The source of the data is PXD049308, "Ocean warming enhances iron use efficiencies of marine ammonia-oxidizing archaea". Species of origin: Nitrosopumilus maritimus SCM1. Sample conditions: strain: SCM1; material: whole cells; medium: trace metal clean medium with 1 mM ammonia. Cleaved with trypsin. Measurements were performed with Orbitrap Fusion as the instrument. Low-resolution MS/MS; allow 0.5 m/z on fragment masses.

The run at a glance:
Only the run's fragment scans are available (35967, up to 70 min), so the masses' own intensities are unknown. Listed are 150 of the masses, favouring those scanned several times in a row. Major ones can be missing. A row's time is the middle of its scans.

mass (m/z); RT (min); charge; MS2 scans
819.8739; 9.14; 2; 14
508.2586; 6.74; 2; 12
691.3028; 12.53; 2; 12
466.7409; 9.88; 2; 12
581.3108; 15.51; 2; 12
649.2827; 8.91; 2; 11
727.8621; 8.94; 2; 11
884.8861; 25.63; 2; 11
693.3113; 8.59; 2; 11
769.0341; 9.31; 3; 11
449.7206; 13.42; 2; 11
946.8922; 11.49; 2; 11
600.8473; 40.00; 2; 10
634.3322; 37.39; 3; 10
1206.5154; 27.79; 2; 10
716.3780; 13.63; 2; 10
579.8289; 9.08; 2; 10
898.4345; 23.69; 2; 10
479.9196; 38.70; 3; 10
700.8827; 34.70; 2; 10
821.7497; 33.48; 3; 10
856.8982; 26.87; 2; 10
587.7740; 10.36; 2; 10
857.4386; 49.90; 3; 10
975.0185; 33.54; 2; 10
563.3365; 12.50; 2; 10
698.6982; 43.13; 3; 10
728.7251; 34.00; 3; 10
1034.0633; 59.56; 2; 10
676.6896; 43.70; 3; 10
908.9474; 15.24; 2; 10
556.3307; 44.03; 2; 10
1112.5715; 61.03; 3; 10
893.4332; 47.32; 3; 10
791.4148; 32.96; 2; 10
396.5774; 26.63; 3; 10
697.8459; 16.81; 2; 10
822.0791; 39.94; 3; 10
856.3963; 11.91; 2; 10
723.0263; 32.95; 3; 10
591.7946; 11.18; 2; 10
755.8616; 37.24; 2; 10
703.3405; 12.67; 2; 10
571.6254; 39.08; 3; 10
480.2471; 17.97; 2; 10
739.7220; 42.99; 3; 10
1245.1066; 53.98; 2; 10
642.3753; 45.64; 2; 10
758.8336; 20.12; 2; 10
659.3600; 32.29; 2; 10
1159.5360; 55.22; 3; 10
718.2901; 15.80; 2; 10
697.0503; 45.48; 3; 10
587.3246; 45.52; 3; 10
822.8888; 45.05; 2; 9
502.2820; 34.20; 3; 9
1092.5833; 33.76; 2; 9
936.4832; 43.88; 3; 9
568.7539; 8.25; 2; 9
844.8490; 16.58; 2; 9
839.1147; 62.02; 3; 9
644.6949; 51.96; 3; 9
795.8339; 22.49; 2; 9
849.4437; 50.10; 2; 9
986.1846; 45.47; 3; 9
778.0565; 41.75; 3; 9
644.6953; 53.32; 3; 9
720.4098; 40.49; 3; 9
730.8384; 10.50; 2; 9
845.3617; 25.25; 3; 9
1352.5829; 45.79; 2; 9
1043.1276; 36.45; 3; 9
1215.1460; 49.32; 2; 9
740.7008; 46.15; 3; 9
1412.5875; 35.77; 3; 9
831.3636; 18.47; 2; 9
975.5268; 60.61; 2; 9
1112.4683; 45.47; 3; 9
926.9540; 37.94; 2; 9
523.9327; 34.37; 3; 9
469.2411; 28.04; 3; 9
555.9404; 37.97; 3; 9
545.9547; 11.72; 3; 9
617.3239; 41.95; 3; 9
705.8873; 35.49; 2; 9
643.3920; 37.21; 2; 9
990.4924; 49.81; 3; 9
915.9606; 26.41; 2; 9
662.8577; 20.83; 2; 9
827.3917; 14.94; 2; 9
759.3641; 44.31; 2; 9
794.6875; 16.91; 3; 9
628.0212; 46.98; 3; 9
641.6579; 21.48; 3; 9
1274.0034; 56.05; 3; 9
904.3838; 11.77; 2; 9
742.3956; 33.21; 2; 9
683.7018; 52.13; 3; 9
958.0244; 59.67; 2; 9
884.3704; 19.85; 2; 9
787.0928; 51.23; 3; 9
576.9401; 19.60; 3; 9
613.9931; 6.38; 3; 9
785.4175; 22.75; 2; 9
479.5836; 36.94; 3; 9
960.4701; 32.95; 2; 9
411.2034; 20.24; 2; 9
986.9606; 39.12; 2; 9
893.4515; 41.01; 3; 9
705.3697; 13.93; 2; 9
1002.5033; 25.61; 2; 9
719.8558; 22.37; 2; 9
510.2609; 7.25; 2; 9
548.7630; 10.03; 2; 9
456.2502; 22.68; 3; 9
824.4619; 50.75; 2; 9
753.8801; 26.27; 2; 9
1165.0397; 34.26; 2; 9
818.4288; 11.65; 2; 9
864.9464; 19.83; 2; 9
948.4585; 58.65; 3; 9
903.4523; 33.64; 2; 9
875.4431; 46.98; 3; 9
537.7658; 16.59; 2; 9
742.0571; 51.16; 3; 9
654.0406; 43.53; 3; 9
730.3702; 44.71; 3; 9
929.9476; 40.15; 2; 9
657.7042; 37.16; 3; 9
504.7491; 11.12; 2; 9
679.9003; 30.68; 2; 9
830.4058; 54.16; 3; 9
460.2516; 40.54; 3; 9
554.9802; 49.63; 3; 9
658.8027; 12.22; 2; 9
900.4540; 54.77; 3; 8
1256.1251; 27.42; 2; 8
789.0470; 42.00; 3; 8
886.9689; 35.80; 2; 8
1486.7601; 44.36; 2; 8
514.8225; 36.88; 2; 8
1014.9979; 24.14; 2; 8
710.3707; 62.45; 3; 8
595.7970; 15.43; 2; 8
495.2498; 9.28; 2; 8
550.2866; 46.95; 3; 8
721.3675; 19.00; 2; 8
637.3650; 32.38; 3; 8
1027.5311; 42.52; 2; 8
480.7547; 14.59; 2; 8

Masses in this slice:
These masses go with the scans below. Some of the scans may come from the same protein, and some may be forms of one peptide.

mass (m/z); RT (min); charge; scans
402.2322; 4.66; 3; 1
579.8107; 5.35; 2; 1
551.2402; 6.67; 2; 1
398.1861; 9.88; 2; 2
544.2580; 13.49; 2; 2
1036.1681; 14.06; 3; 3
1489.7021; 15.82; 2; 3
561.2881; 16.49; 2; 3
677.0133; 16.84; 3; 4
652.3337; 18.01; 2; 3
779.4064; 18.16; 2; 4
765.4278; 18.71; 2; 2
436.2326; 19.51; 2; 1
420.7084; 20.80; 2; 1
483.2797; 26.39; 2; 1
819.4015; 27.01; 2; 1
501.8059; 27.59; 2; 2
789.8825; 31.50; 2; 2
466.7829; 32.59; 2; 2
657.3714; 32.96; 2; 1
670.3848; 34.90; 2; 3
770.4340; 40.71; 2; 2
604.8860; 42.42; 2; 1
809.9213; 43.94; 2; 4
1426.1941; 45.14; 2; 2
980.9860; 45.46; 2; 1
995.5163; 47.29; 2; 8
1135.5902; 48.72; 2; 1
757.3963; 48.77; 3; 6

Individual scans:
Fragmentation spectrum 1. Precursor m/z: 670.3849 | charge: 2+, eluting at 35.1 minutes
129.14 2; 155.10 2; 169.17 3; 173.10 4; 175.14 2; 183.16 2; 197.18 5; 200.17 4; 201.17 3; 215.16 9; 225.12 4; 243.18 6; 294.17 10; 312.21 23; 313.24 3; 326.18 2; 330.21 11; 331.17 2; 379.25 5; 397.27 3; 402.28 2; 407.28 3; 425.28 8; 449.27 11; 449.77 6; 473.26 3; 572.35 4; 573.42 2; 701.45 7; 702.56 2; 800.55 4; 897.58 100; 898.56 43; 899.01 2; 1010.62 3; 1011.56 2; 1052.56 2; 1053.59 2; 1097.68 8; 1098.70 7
Sequence: ELSIPVEVAGGLR, secure
Interpreted peaks: 175.14 -> y1, 402.28 -> y4, 473.26 -> y5, 572.35 -> y6, 701.45 -> y7, 800.55 -> y8, 897.58 -> y9, 449.27 -> y9++, 1010.62 -> y10, 1097.68 -> y11, 243.18 -> b2, 330.21 -> b3, 1052.56 -> b11, 225.12 -> b2-H2O, 312.21 -> b3-H2O, 425.28 -> b4-H2O, 215.16 -> a2, 702.56 -> y7 13C, 898.56 -> y9 13C, 1011.56 -> y10 13C, 1098.70 -> y11 13C

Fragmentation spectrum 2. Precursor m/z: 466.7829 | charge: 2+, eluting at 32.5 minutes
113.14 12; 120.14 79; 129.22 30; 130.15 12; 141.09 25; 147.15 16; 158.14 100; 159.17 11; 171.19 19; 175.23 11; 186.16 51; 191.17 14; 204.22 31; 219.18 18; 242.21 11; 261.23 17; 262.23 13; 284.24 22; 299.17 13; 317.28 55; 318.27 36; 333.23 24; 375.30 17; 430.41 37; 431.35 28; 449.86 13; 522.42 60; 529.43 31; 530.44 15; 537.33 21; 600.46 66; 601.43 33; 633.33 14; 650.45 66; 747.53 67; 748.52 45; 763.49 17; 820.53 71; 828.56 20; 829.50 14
Sequence: NAFAVILGK, secure
Interpreted peaks: 147.15 -> y1, 204.22 -> y2, 317.28 -> y3, 430.41 -> y4, 529.43 -> y5, 600.46 -> y6, 747.53 -> y7, 186.16 -> b2, 333.23 -> b3, 129.22 -> y1-H2O, 299.17 -> y3-H2O, 158.14 -> a2, 120.14 -> immonium F, 601.43 -> y6 13C

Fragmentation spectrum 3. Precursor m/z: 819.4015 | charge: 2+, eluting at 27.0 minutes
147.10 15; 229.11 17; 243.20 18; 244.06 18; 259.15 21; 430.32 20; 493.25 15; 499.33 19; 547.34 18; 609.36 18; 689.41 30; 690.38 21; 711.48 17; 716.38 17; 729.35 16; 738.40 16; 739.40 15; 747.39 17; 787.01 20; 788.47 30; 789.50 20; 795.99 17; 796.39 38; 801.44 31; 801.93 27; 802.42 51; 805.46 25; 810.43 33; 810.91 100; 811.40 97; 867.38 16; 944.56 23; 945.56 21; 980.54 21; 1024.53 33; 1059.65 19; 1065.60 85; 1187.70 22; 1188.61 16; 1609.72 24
Sequence: ESSFENGVVTHYLR, probable
Interpreted peaks: 689.41 -> y5, 788.47 -> y6, 944.56 -> y8, 1187.70 -> y10, 711.48 -> y12++, 810.43 -> p-H2O++, 789.50 -> y6 13C, 1188.61 -> y10 13C

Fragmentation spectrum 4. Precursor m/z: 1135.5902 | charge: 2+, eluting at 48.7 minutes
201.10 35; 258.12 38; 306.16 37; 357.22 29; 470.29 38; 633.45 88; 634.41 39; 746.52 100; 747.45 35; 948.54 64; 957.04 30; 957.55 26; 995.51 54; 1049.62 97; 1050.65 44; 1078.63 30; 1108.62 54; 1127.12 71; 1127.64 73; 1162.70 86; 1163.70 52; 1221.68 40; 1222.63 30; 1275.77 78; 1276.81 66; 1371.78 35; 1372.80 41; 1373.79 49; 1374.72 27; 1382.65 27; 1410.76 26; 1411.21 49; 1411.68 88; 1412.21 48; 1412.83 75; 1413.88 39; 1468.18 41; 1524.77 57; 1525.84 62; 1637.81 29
Sequence: DIETGNDLHLLTSDIPFTLR, probable
Interpreted peaks: 633.45 -> y5, 746.52 -> y6, 948.54 -> y8, 1049.62 -> y9, 1162.70 -> y10, 1275.77 -> y11, 1412.83 -> y12, 1525.84 -> y13, 957.04 -> y17++, 995.51 -> b9, 1108.62 -> b10, 1221.68 -> b11, 1524.77 -> b14, 1637.81 -> b15, 201.10 -> a2, 634.41 -> y5 13C, 747.45 -> y6 13C, 1050.65 -> y9 13C, 1163.70 -> y10 13C, 1222.63 -> b11 13C, 1276.81 -> y11 13C, 1413.88 -> y12 13C

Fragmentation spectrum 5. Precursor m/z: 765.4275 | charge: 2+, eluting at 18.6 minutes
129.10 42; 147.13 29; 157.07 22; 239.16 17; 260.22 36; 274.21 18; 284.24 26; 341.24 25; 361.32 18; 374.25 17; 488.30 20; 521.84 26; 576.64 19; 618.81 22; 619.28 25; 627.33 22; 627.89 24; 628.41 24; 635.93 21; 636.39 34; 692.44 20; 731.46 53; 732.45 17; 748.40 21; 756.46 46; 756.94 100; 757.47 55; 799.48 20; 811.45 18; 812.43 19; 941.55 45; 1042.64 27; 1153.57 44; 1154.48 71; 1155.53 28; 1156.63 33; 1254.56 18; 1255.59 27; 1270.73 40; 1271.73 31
Sequence: RPFASATPLTNNIK, probable
Interpreted peaks: 147.13 -> y1, 260.22 -> y2, 374.25 -> y3, 488.30 -> y4, 799.48 -> y7, 731.46 -> b7, 941.55 -> b9, 1042.64 -> b10, 521.84 -> b10++, 1156.63 -> b11, 1270.73 -> b12, 635.93 -> b12++, 692.44 -> b13++, 811.45 -> b8-NH3, 129.10 -> a1, 756.46 -> p-H2O++, 732.45 -> b7 13C, 1271.73 -> b12 13C

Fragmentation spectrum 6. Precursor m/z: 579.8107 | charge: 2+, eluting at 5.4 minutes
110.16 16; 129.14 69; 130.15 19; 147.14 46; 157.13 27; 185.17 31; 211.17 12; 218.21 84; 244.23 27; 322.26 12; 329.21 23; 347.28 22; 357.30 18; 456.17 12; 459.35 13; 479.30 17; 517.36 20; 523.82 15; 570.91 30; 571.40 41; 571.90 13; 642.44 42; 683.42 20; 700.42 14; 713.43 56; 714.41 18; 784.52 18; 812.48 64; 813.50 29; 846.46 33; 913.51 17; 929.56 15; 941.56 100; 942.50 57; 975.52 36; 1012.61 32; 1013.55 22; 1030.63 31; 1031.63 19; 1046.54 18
Sequence: ARVEADAVEAK, secure
Interpreted peaks: 147.14 -> y1, 218.21 -> y2, 347.28 -> y3, 517.36 -> y5, 642.44 -> b6, 713.43 -> b7, 357.30 -> b7++, 812.48 -> b8, 941.56 -> b9, 1012.61 -> b10, 129.14 -> y1-H2O, 329.21 -> y3-H2O, 211.17 -> b2-NH3, 784.52 -> a8, 913.51 -> y9-H2O or a9, 570.91 -> p-H2O++, 714.41 -> b7 13C, 813.50 -> b8 13C, 942.50 -> b9 13C, 1013.55 -> b10 13C

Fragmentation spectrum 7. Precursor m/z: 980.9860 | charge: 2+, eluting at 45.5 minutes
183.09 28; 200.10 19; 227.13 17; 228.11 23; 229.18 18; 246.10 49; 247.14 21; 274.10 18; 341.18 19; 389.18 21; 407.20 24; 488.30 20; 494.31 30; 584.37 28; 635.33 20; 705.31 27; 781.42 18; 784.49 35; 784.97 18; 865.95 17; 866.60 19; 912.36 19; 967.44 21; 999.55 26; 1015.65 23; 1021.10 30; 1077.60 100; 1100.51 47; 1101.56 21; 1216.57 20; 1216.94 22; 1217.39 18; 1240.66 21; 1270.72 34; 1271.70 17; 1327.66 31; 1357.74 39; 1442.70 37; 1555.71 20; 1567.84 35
Sequence: ETYPLSGITSMSGTLFEK, probable
Interpreted peaks: 781.42 -> y7, 912.36 -> y8, 999.55 -> y9, 1100.51 -> y10, 1270.72 -> y12, 1357.74 -> y13, 1567.84 -> y15, 784.49 -> y15++, 865.95 -> y16++, 1101.56 -> y10 13C, 1271.70 -> y12 13C

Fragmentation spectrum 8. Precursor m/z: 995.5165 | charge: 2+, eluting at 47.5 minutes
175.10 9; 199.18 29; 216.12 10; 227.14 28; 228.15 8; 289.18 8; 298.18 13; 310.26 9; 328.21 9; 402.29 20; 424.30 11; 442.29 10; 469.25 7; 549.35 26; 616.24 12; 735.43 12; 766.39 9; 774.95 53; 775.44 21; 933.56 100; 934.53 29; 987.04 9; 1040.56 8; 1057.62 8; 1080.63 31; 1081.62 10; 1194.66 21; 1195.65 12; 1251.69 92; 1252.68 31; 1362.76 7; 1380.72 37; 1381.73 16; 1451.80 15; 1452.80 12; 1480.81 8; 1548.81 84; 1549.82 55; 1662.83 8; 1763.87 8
Sequence: LITNPAEGNFPTWFLNR, secure
Interpreted peaks: 175.10 -> y1, 289.18 -> y2, 402.29 -> y3, 549.35 -> y4, 735.43 -> y5, 933.56 -> y7, 1080.63 -> y8, 1194.66 -> y9, 1251.69 -> y10, 1380.72 -> y11, 1451.80 -> y12, 1548.81 -> y13, 774.95 -> y13++, 1662.83 -> y14, 1763.87 -> y15, 227.14 -> b2, 328.21 -> b3, 442.29 -> b4, 1057.62 -> b10, 1362.76 -> y11-H2O, 310.26 -> b3-H2O, 424.30 -> b4-H2O, 1040.56 -> b10-NH3, 199.18 -> a2, 934.53 -> y7 13C, 1081.62 -> y8 13C, 1195.65 -> y9 13C, 1252.68 -> y10 13C, 1381.73 -> y11 13C, 1452.80 -> y12 13C, 1549.82 -> y13 13C

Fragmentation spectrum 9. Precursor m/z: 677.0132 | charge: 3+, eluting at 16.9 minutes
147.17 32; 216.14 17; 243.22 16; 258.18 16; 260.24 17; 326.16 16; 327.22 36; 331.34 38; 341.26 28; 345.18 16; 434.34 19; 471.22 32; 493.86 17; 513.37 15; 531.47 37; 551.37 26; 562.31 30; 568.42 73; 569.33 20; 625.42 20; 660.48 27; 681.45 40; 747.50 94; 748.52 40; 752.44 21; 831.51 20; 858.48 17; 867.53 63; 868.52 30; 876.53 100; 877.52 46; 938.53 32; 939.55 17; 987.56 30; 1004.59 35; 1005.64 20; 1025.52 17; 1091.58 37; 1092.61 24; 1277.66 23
Sequence: KNPNNIADASQESESIAIK, secure
Interpreted peaks: 147.17 -> y1, 260.24 -> y2, 331.34 -> y3, 531.47 -> y5, 660.48 -> y6, 747.50 -> y7, 876.53 -> y8, 1004.59 -> y9, 1091.58 -> y10, 1277.66 -> y12, 243.22 -> b2, 568.42 -> b5, 681.45 -> b6, 341.26 -> b6++, 752.44 -> b7, 867.53 -> b8, 434.34 -> b8++, 938.53 -> b9, 1025.52 -> b10, 858.48 -> y8-H2O, 493.86 -> y9-H2O++, 551.37 -> b5-NH3, 513.37 -> b10++ or y5-H2O, 569.33 -> b5 13C, 748.52 -> y7 13C, 868.52 -> b8 13C, 877.52 -> y8 13C, 939.55 -> b9 13C, 1005.64 -> y9 13C, 1092.61 -> y10 13C

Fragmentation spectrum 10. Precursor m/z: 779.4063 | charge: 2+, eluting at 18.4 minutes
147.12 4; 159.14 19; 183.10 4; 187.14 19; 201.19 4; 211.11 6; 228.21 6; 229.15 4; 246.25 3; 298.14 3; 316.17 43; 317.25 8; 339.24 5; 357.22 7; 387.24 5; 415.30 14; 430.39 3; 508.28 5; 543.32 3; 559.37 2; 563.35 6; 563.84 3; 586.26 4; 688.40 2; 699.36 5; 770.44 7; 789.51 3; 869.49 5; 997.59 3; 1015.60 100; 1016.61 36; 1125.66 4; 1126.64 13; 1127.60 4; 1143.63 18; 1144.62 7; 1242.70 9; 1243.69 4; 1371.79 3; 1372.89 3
Sequence: SVEVQPETEEIAVK, secure
Interpreted peaks: 147.12 -> y1, 246.25 -> y2, 317.25 -> y3, 430.39 -> y4, 559.37 -> y5, 688.40 -> y6, 789.51 -> y7, 1015.60 -> y9, 508.28 -> y9++, 1143.63 -> y10, 1242.70 -> y11, 1371.79 -> y12, 187.14 -> b2, 316.17 -> b3, 415.30 -> b4, 543.32 -> b5, 228.21 -> y2-H2O, 997.59 -> y9-H2O, 1125.66 -> y10-H2O, 1126.64 -> y10-NH3, 563.35 -> y10-H2O++, 298.14 -> b3-H2O, 159.14 -> a2, 387.24 -> a4, 770.44 -> p-H2O++, 1016.61 -> y9 13C, 1127.60 -> y10-NH3 13C, 1144.62 -> y10 13C, 1243.69 -> y11 13C, 1372.89 -> y12 13C

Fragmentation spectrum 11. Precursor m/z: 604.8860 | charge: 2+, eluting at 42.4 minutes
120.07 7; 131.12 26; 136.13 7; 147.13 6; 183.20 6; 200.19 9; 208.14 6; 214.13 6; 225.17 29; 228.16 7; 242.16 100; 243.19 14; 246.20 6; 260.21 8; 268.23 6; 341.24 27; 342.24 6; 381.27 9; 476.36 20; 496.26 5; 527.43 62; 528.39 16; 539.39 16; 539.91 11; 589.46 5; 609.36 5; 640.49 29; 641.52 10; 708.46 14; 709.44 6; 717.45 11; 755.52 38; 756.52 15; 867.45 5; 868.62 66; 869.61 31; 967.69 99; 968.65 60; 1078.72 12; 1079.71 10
Sequence: IQVLDLPGIIK, secure
Interpreted peaks: 147.13 -> y1, 260.21 -> y2, 527.43 -> y5, 640.49 -> y6, 755.52 -> y7, 868.62 -> y8, 967.69 -> y9, 242.16 -> b2, 341.24 -> b3, 1078.72 -> y10-NH3, 539.39 -> y10-H2O++, 225.17 -> b2-NH3, 214.13 -> a2, 528.39 -> y5 13C, 641.52 -> y6 13C, 756.52 -> y7 13C, 869.61 -> y8 13C, 968.65 -> y9 13C, 1079.71 -> y10-NH3 13C

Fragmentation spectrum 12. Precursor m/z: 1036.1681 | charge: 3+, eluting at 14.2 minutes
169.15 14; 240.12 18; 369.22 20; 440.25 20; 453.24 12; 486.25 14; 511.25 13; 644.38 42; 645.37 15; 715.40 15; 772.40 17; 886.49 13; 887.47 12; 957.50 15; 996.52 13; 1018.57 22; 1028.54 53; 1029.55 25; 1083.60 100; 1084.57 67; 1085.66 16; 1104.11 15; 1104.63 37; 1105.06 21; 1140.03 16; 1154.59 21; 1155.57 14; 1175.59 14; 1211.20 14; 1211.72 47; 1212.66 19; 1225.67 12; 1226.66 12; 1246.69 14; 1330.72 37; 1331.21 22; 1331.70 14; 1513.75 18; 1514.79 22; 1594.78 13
Sequence: KSSSDAPAAAAAPTTDAPAAEAAPAEAAPAAEEK, probable
Interpreted peaks: 644.38 -> y6, 715.40 -> y7, 1083.60 -> y11, 1154.59 -> y12, 1225.67 -> y13, 886.49 -> b10, 957.50 -> b11, 1028.54 -> b12, 1226.66 -> b14, 1513.75 -> b17, 1029.55 -> b12 13C, 1084.57 -> y11 13C, 1155.57 -> y12 13C

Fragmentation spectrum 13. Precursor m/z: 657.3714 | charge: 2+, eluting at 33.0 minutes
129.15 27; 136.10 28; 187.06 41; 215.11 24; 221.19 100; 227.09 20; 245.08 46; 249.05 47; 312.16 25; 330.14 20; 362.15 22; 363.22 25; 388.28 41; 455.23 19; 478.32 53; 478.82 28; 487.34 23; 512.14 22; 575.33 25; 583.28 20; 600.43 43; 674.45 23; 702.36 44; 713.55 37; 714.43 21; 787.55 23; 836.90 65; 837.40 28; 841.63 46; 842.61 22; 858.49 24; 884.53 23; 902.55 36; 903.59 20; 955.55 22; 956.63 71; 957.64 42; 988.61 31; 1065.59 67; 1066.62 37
Sequence: EDIDGAILVLQK, secure
Interpreted peaks: 388.28 -> y3, 487.34 -> y4, 600.43 -> y5, 713.55 -> y6, 841.63 -> y8, 956.63 -> y9, 478.82 -> y9++, 245.08 -> b2, 129.15 -> y1-H2O, 227.09 -> b2-H2O, 455.23 -> b4-H2O, 512.14 -> b5-H2O, 583.28 -> b6-H2O, 330.14 -> a3, 842.61 -> y8 13C, 957.64 -> y9 13C

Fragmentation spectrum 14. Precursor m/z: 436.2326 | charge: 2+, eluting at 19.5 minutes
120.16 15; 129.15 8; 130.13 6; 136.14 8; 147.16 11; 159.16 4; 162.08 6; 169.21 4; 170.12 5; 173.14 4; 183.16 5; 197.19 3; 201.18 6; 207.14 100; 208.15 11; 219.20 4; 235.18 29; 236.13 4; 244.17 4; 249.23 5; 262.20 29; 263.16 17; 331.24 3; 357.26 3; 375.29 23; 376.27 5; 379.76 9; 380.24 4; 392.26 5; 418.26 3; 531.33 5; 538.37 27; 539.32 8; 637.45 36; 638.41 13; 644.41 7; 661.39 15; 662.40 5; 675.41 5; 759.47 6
Sequence: SFVYLDK, secure
Interpreted peaks: 147.16 -> y1, 262.20 -> y2, 375.29 -> y3, 538.37 -> y4, 637.45 -> y5, 235.18 -> b2, 129.15 -> y1-H2O, 244.17 -> y2-H2O, 357.26 -> y3-H2O, 207.14 -> a2, 120.16 -> immonium F, 136.14 -> immonium Y, 376.27 -> y3 13C, 539.32 -> y4 13C, 638.41 -> y5 13C

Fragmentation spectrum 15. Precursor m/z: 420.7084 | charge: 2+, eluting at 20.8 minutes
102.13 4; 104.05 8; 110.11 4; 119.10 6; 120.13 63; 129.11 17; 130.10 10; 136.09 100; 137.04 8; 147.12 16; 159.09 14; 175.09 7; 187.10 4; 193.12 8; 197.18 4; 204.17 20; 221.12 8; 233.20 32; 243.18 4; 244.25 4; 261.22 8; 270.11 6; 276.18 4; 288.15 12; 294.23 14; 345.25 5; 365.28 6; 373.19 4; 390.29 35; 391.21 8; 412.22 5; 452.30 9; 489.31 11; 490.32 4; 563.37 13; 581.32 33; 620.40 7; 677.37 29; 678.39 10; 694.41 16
Sequence: YGMVWGK, secure
Interpreted peaks: 147.12 -> y1, 204.17 -> y2, 390.29 -> y3, 489.31 -> y4, 620.40 -> y5, 677.37 -> y6, 221.12 -> b2, 694.41 -> b6, 129.11 -> y1-H2O, 187.10 -> y2-NH3, 373.19 -> y3-NH3, 193.12 -> a2, 104.05 -> immonium M, 159.09 -> immonium W, 391.21 -> y3 13C, 490.32 -> y4 13C, 678.39 -> y6 13C

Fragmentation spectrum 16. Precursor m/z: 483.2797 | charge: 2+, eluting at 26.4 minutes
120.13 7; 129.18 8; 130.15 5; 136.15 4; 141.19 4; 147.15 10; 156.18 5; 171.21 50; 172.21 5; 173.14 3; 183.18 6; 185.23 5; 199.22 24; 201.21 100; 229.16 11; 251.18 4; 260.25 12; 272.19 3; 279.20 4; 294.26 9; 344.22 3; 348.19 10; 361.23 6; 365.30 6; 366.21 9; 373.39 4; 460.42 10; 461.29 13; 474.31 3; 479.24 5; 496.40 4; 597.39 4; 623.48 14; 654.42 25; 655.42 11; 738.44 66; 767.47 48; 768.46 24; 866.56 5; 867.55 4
Sequence: VVIGTMAFK, secure
Interpreted peaks: 147.15 -> y1, 365.30 -> y3, 496.40 -> y4, 597.39 -> y5, 654.42 -> y6, 767.47 -> y7, 866.56 -> y8, 199.22 -> b2, 129.18 -> y1-H2O, 348.19 -> y3-NH3, 479.24 -> y4-NH3, 171.21 -> a2, 294.26 -> y2 or b3-H2O, 474.31 -> p-H2O++, 120.13 -> immonium F, 655.42 -> y6 13C, 768.46 -> y7 13C, 867.55 -> y8 13C

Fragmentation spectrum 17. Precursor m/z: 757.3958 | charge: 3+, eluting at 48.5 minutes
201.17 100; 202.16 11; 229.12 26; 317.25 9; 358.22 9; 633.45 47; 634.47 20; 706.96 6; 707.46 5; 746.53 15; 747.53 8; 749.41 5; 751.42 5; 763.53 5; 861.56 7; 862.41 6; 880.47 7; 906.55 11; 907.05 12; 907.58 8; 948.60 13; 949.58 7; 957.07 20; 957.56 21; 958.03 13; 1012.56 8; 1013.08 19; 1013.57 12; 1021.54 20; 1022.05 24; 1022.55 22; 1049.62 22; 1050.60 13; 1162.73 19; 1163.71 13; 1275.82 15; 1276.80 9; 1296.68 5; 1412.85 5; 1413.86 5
Same neutral mass as scan 4, in a different charge state and at about the same time. The peaks in common include that scan's y5, y6, y8, y9, y10, y11, y12 and y17++.
Sequence: DIETGNDLHLLTSDIPFTLR, secure
Interpreted peaks: 633.45 -> y5, 317.25 -> y5++, 746.53 -> y6, 861.56 -> y7, 948.60 -> y8, 1049.62 -> y9, 1162.73 -> y10, 1275.82 -> y11, 1412.85 -> y12, 706.96 -> y12++, 763.53 -> y13++, 906.55 -> y16++, 957.07 -> y17++, 1021.54 -> y18++, 229.12 -> b2, 358.22 -> b3, 1012.56 -> y18-H2O++, 201.17 -> a2, 751.42 -> p-H2O+++, 634.47 -> y5 13C, 747.53 -> y6 13C, 949.58 -> y8 13C, 1050.60 -> y9 13C, 1163.71 -> y10 13C, 1276.80 -> y11 13C, 1413.86 -> y12 13C

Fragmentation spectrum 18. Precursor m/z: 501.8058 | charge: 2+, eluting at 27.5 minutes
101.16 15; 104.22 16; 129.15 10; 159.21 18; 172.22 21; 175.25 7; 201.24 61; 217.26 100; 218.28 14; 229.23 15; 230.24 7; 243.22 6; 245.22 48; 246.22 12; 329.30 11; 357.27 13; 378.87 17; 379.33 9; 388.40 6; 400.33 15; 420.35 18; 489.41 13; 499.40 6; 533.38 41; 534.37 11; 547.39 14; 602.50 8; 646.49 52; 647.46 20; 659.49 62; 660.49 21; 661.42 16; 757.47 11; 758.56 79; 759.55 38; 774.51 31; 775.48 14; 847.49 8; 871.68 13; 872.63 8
Sequence: MLVGLTQIK, secure
Interpreted peaks: 388.40 -> y3, 489.41 -> y4, 602.50 -> y5, 659.49 -> y6, 758.56 -> y7, 871.68 -> y8, 245.22 -> b2, 129.15 -> y1-H2O, 243.22 -> y2-NH3, 217.26 -> a2, 660.49 -> y6 13C, 759.55 -> y7 13C, 872.63 -> y8 13C

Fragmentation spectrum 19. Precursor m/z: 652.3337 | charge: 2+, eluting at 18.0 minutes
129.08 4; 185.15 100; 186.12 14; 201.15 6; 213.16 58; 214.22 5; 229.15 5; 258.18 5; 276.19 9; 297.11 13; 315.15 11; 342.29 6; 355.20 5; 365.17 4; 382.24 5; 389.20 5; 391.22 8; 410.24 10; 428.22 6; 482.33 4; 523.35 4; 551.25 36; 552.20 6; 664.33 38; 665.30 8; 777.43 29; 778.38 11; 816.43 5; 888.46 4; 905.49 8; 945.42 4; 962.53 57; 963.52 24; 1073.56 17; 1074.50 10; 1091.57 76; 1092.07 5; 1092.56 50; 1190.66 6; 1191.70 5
Sequence: LVEGQILC(+57.02)DEK, secure
Interpreted peaks: 276.19 -> y2, 391.22 -> y3, 551.25 -> y4, 664.33 -> y5, 777.43 -> y6, 389.20 -> y6++, 905.49 -> y7, 962.53 -> y8, 1091.57 -> y9, 1190.66 -> y10, 213.16 -> b2, 342.29 -> b3, 129.08 -> y1-H2O, 258.18 -> y2-H2O, 888.46 -> y7-NH3, 945.42 -> y8-NH3, 1073.56 -> y9-H2O, 382.24 -> b4-NH3, 185.15 -> a2, 552.20 -> y4 13C, 665.30 -> y5 13C, 778.38 -> y6 13C, 963.52 -> y8 13C, 1191.70 -> y10 13C

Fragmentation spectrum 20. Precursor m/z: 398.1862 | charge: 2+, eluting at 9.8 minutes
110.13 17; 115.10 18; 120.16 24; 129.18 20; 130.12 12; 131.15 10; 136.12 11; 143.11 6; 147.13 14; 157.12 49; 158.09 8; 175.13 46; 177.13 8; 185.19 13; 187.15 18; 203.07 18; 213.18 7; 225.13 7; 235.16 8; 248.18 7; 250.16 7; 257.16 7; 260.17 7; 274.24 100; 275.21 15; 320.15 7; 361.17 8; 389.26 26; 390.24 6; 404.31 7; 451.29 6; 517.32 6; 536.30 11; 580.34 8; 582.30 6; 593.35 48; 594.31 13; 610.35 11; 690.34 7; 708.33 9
Sequence: SDGFDVR, secure
Interpreted peaks: 274.24 -> y2, 389.26 -> y3, 536.30 -> y4, 593.35 -> y5, 708.33 -> y6, 203.07 -> b2, 260.17 -> b3, 157.12 -> y1-H2O, 257.16 -> y2-NH3, 690.34 -> y6-H2O, 185.19 -> b2-H2O, 175.13 -> y1 or a2, 120.16 -> immonium F, 390.24 -> y3 13C, 594.31 -> y5 13C

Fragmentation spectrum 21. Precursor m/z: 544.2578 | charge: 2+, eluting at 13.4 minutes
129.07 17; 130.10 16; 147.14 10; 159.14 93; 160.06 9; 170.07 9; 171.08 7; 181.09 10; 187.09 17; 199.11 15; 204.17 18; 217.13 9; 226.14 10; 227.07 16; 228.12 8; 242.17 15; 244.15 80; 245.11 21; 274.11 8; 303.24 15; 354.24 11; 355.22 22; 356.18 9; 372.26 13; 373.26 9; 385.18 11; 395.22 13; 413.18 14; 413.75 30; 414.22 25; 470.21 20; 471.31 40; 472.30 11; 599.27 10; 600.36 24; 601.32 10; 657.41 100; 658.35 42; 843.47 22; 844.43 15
Sequence: EDWGEVQPK, secure
Interpreted peaks: 147.14 -> y1, 244.15 -> y2, 372.26 -> y3, 471.31 -> y4, 600.36 -> y5, 657.41 -> y6, 843.47 -> y7, 245.11 -> b2, 129.07 -> y1-H2O, 226.14 -> y2-H2O, 354.24 -> y3-H2O, 355.22 -> y3-NH3, 227.07 -> b2-H2O, 413.18 -> b3-H2O, 470.21 -> b4-H2O, 599.27 -> b5-H2O, 217.13 -> a2, 159.14 -> immonium W, 472.30 -> y4 13C, 601.32 -> y5 13C, 658.35 -> y6 13C

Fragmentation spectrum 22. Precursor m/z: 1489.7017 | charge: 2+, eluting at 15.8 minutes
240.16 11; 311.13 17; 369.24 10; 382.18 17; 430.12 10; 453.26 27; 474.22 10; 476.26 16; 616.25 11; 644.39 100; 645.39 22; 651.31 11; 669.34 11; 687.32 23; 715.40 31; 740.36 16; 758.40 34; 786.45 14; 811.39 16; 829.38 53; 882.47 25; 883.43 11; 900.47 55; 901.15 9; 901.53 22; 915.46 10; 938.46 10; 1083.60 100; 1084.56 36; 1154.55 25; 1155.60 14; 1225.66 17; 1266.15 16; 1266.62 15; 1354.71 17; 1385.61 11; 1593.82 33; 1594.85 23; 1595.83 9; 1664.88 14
Relative to scan 12, this peptide measures about 128.09 Da lighter. Recurring here: that scan's y6, y7, y11, y12 and y13. Moved by the same mass: that scan's b10 to 758.40 (b9 here), b11 to 829.38 (b10 here), b12 to 900.47 (b11 here), b17 to 1385.61 (b16 here).
Sequence: SSSDAPAAAAAPTTDAPAAEAAPAEAAPAAEEK, secure
Interpreted peaks: 476.26 -> y4, 644.39 -> y6, 715.40 -> y7, 786.45 -> y8, 915.46 -> y9, 1083.60 -> y11, 1154.55 -> y12, 1225.66 -> y13, 1354.71 -> y14, 1593.82 -> y17, 1664.88 -> y18, 1266.15 -> y28++, 616.25 -> b7, 687.32 -> b8, 758.40 -> b9, 829.38 -> b10, 900.47 -> b11, 1385.61 -> b16, 430.12 -> b5-H2O, 669.34 -> b8-H2O, 740.36 -> b9-H2O, 811.39 -> b10-H2O, 882.47 -> b11-H2O, 645.39 -> y6 13C, 883.43 -> b11-H2O 13C, 1084.56 -> y11 13C, 1155.60 -> y12 13C, 1594.85 -> y17 13C

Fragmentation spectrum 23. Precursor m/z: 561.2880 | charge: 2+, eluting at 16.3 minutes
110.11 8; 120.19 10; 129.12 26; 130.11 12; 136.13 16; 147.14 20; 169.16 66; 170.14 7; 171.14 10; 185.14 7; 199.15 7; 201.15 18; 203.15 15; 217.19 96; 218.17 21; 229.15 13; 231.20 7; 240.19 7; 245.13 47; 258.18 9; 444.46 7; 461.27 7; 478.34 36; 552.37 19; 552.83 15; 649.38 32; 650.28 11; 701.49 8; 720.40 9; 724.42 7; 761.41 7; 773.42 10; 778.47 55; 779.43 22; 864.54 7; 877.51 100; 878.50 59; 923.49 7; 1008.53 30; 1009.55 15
Sequence: IMVEGNPSFK, secure
Interpreted peaks: 147.14 -> y1, 478.34 -> y4, 649.38 -> y6, 778.47 -> y7, 877.51 -> y8, 1008.53 -> y9, 245.13 -> b2, 129.12 -> y1-H2O, 461.27 -> y4-NH3, 761.41 -> y7-NH3, 724.42 -> b7-NH3, 217.19 -> a2, 552.37 -> p-H2O++, 120.19 -> immonium F, 650.28 -> y6 13C, 779.43 -> y7 13C, 878.50 -> y8 13C, 1009.55 -> y9 13C

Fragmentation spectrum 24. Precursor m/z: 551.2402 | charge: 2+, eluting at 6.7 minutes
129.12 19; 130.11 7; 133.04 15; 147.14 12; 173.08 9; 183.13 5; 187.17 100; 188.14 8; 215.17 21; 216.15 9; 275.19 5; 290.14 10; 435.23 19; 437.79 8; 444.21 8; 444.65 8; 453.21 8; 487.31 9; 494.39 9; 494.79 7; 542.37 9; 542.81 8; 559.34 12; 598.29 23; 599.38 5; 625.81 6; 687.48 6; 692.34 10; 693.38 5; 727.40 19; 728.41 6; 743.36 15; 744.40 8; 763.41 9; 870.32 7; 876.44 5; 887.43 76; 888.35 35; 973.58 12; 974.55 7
Sequence: TLC(+57.02)EYC(+57.02)QK, secure
Interpreted peaks: 147.14 -> y1, 275.19 -> y2, 435.23 -> y3, 598.29 -> y4, 727.40 -> y5, 887.43 -> y6, 444.65 -> y6++, 215.17 -> b2, 129.12 -> y1-H2O, 870.32 -> y6-NH3, 187.17 -> a2, 542.37 -> p-H2O++, 599.38 -> y4 13C, 728.41 -> y5 13C, 888.35 -> y6 13C

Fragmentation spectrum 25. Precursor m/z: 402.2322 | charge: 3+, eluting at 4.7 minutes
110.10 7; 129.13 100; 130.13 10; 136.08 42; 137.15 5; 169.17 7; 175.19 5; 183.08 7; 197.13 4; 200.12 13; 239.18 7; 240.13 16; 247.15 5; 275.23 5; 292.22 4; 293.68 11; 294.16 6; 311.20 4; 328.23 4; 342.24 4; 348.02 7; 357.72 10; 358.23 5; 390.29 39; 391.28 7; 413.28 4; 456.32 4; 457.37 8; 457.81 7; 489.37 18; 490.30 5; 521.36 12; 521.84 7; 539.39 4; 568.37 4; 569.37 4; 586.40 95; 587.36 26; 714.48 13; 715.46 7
Sequence: YKAQKPVGTGR, secure
Interpreted peaks: 175.19 -> y1, 390.29 -> y4, 489.37 -> y5, 586.40 -> y6, 293.68 -> y6++, 714.48 -> y7, 357.72 -> y7++, 457.37 -> y9++, 521.36 -> y10++, 292.22 -> b2, 275.23 -> b2-NH3, 136.08 -> immonium Y, 391.28 -> y4 13C, 490.30 -> y5 13C, 587.36 -> y6 13C, 715.46 -> y7 13C

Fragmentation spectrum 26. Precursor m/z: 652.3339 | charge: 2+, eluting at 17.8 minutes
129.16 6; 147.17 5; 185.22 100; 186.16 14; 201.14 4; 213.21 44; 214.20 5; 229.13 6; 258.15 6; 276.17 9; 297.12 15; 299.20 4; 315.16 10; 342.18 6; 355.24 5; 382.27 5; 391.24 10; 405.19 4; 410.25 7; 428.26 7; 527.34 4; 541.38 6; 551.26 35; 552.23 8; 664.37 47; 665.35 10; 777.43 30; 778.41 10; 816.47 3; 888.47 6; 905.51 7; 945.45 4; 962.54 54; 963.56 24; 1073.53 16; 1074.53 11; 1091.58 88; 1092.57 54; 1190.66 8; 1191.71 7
Same precursor as scan 19 and at about the same time. Shared peaks include scan 19's y3, y4, y5, y6, y7, y8, y9 and y10.
Sequence: LVEGQILC(+57.02)DEK, secure
Interpreted peaks: 147.17 -> y1, 276.17 -> y2, 391.24 -> y3, 551.26 -> y4, 664.37 -> y5, 777.43 -> y6, 905.51 -> y7, 962.54 -> y8, 1091.58 -> y9, 1190.66 -> y10, 213.21 -> b2, 342.18 -> b3, 527.34 -> b5, 129.16 -> y1-H2O, 258.15 -> y2-H2O, 888.47 -> y7-NH3, 945.45 -> y8-NH3, 1073.53 -> y9-H2O, 382.27 -> b4-NH3, 185.22 -> a2, 552.23 -> y4 13C, 665.35 -> y5 13C, 778.41 -> y6 13C, 963.56 -> y8 13C, 1092.57 -> y9 13C, 1191.71 -> y10 13C

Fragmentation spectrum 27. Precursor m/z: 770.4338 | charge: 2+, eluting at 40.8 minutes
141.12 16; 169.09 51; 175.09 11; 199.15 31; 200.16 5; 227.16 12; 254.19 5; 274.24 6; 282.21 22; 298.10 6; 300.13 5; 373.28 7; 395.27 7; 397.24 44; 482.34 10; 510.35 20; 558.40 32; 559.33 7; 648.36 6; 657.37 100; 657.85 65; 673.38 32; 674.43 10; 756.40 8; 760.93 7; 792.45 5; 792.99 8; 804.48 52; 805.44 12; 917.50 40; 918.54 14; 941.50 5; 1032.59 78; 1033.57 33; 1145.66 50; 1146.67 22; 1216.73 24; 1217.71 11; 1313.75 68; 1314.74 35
Sequence: IIPAIDLMDGQVVR, secure
Interpreted peaks: 175.09 -> y1, 274.24 -> y2, 373.28 -> y3, 558.40 -> y5, 673.38 -> y6, 804.48 -> y7, 917.50 -> y8, 1032.59 -> y9, 1145.66 -> y10, 1216.73 -> y11, 1313.75 -> y12, 657.37 -> y12++, 227.16 -> b2, 395.27 -> b4, 648.36 -> y12-H2O++, 199.15 -> a2, 559.33 -> y5 13C, 674.43 -> y6 13C, 805.44 -> y7 13C, 918.54 -> y8 13C, 1033.57 -> y9 13C, 1146.67 -> y10 13C, 1217.71 -> y11 13C, 1314.74 -> y12 13C

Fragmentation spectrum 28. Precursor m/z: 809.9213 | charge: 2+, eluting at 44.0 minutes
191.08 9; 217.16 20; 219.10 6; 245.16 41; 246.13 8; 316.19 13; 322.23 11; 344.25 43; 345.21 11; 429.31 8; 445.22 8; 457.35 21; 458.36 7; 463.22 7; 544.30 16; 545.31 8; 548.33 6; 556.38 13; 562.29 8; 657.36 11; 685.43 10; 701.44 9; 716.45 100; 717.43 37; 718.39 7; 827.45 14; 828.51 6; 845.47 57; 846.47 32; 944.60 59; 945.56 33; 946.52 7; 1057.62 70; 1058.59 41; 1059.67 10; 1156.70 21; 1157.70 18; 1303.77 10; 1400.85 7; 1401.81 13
Sequence: SMPFVLVEPAPEFR, secure
Interpreted peaks: 322.23 -> y2, 548.33 -> y4, 716.45 -> y6, 845.47 -> y7, 944.60 -> y8, 1057.62 -> y9, 1156.70 -> y10, 1303.77 -> y11, 1400.85 -> y12, 219.10 -> b2, 316.19 -> b3, 463.22 -> b4, 562.29 -> b5, 827.45 -> y7-H2O, 445.22 -> b4-H2O, 544.30 -> b5-H2O, 657.36 -> b6-H2O, 191.08 -> a2, 717.43 -> y6 13C, 846.47 -> y7 13C, 945.56 -> y8 13C, 1058.59 -> y9 13C, 1157.70 -> y10 13C

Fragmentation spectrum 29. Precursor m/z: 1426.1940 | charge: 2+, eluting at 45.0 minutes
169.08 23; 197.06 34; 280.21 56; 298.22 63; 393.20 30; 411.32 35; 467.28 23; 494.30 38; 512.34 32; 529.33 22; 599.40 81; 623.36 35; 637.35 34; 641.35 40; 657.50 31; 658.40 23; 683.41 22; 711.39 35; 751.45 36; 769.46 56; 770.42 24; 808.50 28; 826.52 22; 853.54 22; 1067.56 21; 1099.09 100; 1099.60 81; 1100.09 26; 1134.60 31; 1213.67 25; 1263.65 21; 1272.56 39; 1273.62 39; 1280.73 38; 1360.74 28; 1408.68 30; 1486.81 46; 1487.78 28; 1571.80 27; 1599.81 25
Sequence: no reliable match

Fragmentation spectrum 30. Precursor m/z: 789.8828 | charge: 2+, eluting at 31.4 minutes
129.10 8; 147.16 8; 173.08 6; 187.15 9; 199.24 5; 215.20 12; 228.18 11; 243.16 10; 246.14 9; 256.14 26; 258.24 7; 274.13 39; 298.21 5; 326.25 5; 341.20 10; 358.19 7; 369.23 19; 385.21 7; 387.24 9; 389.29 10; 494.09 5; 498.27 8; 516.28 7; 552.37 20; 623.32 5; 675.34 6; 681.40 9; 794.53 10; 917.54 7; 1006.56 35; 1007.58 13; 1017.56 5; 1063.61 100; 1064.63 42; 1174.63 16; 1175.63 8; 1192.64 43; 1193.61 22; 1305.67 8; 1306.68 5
Sequence: DGTLEGPDLEYLEK, secure
Interpreted peaks: 147.16 -> y1, 389.29 -> y3, 552.37 -> y4, 681.40 -> y5, 794.53 -> y6, 1006.56 -> y8, 1063.61 -> y9, 1192.64 -> y10, 1305.67 -> y11, 173.08 -> b2, 274.13 -> b3, 387.24 -> b4, 516.28 -> b5, 129.10 -> y1-H2O, 258.24 -> y2-H2O, 1174.63 -> y10-H2O, 256.14 -> b3-H2O, 369.23 -> b4-H2O, 498.27 -> b5-H2O, 246.14 -> a3, 1007.58 -> y8 13C, 1064.63 -> y9 13C, 1193.61 -> y10 13C, 1306.68 -> y11 13C

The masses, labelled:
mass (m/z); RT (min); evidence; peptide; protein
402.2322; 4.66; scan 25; YKAQKPVGTGR; Uncharacterized protein (A9A617)
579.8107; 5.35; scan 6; ARVEADAVEAK; Uncharacterized protein (A9A617)
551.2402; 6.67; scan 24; TLC(+57.02)EYC(+57.02)QK; Uncharacterized protein (A9A617)
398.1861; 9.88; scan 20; SDGFDVR; Small GTP-binding protein (A9A491)
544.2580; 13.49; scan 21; EDWGEVQPK; MscS Mechanosensitive ion channel (A9A2F6)
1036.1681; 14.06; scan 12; KSSSDAPAAAAAPTTDAPAAEAAPAEAAPAAEEK; rps13
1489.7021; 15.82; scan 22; SSSDAPAAAAAPTTDAPAAEAAPAEAAPAAEEK; rps13
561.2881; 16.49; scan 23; IMVEGNPSFK; HVO-0163 N-terminal HTH domain-containing protein (A9A1J3)
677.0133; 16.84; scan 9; KNPNNIADASQESESIAIK; Uncharacterized protein (A9A617)
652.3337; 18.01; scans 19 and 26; LVEGQILC(+57.02)DEK; H/ACA RNA-protein complex component Gar1 (A9A201)
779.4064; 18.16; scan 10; SVEVQPETEEIAVK; Uncharacterized protein (A9A617)
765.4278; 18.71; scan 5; RPFASATPLTNNIK; H/ACA RNA-protein complex component Gar1 (A9A201)
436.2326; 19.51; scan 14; SFVYLDK; Uncharacterized protein (A9A617)
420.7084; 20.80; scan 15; YGMVWGK; Small GTP-binding protein (A9A491)
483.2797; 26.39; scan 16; VVIGTMAFK; hisA
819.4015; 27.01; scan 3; ESSFENGVVTHYLR; HVO-0163 N-terminal HTH domain-containing protein (A9A1J3)
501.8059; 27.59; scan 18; MLVGLTQIK; rps13
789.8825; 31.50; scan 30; DGTLEGPDLEYLEK; hisA
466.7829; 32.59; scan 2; NAFAVILGK; hisA
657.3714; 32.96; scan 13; EDIDGAILVLQK; MscS Mechanosensitive ion channel (A9A2F6)
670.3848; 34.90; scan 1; ELSIPVEVAGGLR; hisA
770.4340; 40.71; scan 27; IIPAIDLMDGQVVR; hisA
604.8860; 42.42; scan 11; IQVLDLPGIIK; Small GTP-binding protein (A9A491)
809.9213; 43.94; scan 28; SMPFVLVEPAPEFR; MscS Mechanosensitive ion channel (A9A2F6)
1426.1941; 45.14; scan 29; unassigned; -
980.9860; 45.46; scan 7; ETYPLSGITSMSGTLFEK; DUF3139 domain-containing protein (A9A3U3)
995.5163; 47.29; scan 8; LITNPAEGNFPTWFLNR; rps13
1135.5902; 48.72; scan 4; DIETGNDLHLLTSDIPFTLR; rps13
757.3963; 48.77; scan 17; DIETGNDLHLLTSDIPFTLR; rps13

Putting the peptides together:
- Scans 1, 2, 16, 27 and 30: 5 peptides of 1-(5-phosphoribosyl)-5-[(5-phosphoribosylamino)methylideneamino] imidazole-4-carboxamide isomerase (hisA, A9A5X1). These scans cover residues 3-16, 71-83, 98-106, 170-183 and 211-219 of its 236 residues.
- Scans 3 and 23: 2 peptides of HVO-0163 N-terminal HTH domain-containing protein (Nmar_1276, A9A1J3). These scans cover residues 45-58 and 105-114 of its 185 residues.
- Scans 4, 8, 12, 17, 18 and 22: 5 peptides of Small ribosomal subunit protein uS13 (rps13, A9A437). These scans cover residues 26-34, 70-86, 89-108 and 159-192 of its 194 residues.
- Scans 5, 19 and 26: 2 peptides of H/ACA RNA-protein complex component Gar1 (Nmar_0518, A9A201). These scans cover residues 17-27 and 43-56 of its 82 residues.
- Scans 6, 9, 10, 14, 24 and 25: 6 peptides of Uncharacterized protein (Nmar_1599, A9A617). These scans cover residues 10-20, 64-88, 108-122 and 129-147 of its 148 residues.
- Scans 11, 15 and 20: 3 peptides of Small GTP-binding protein (Nmar_0684, A9A491). These scans cover residues 53-59, 112-122 and 334-340 of its 369 residues.
- Scans 13, 21 and 28: 3 peptides of MscS Mechanosensitive ion channel (Nmar_0971, A9A2F6). These scans cover residues 187-198, 203-216 and 236-244 of its 272 residues.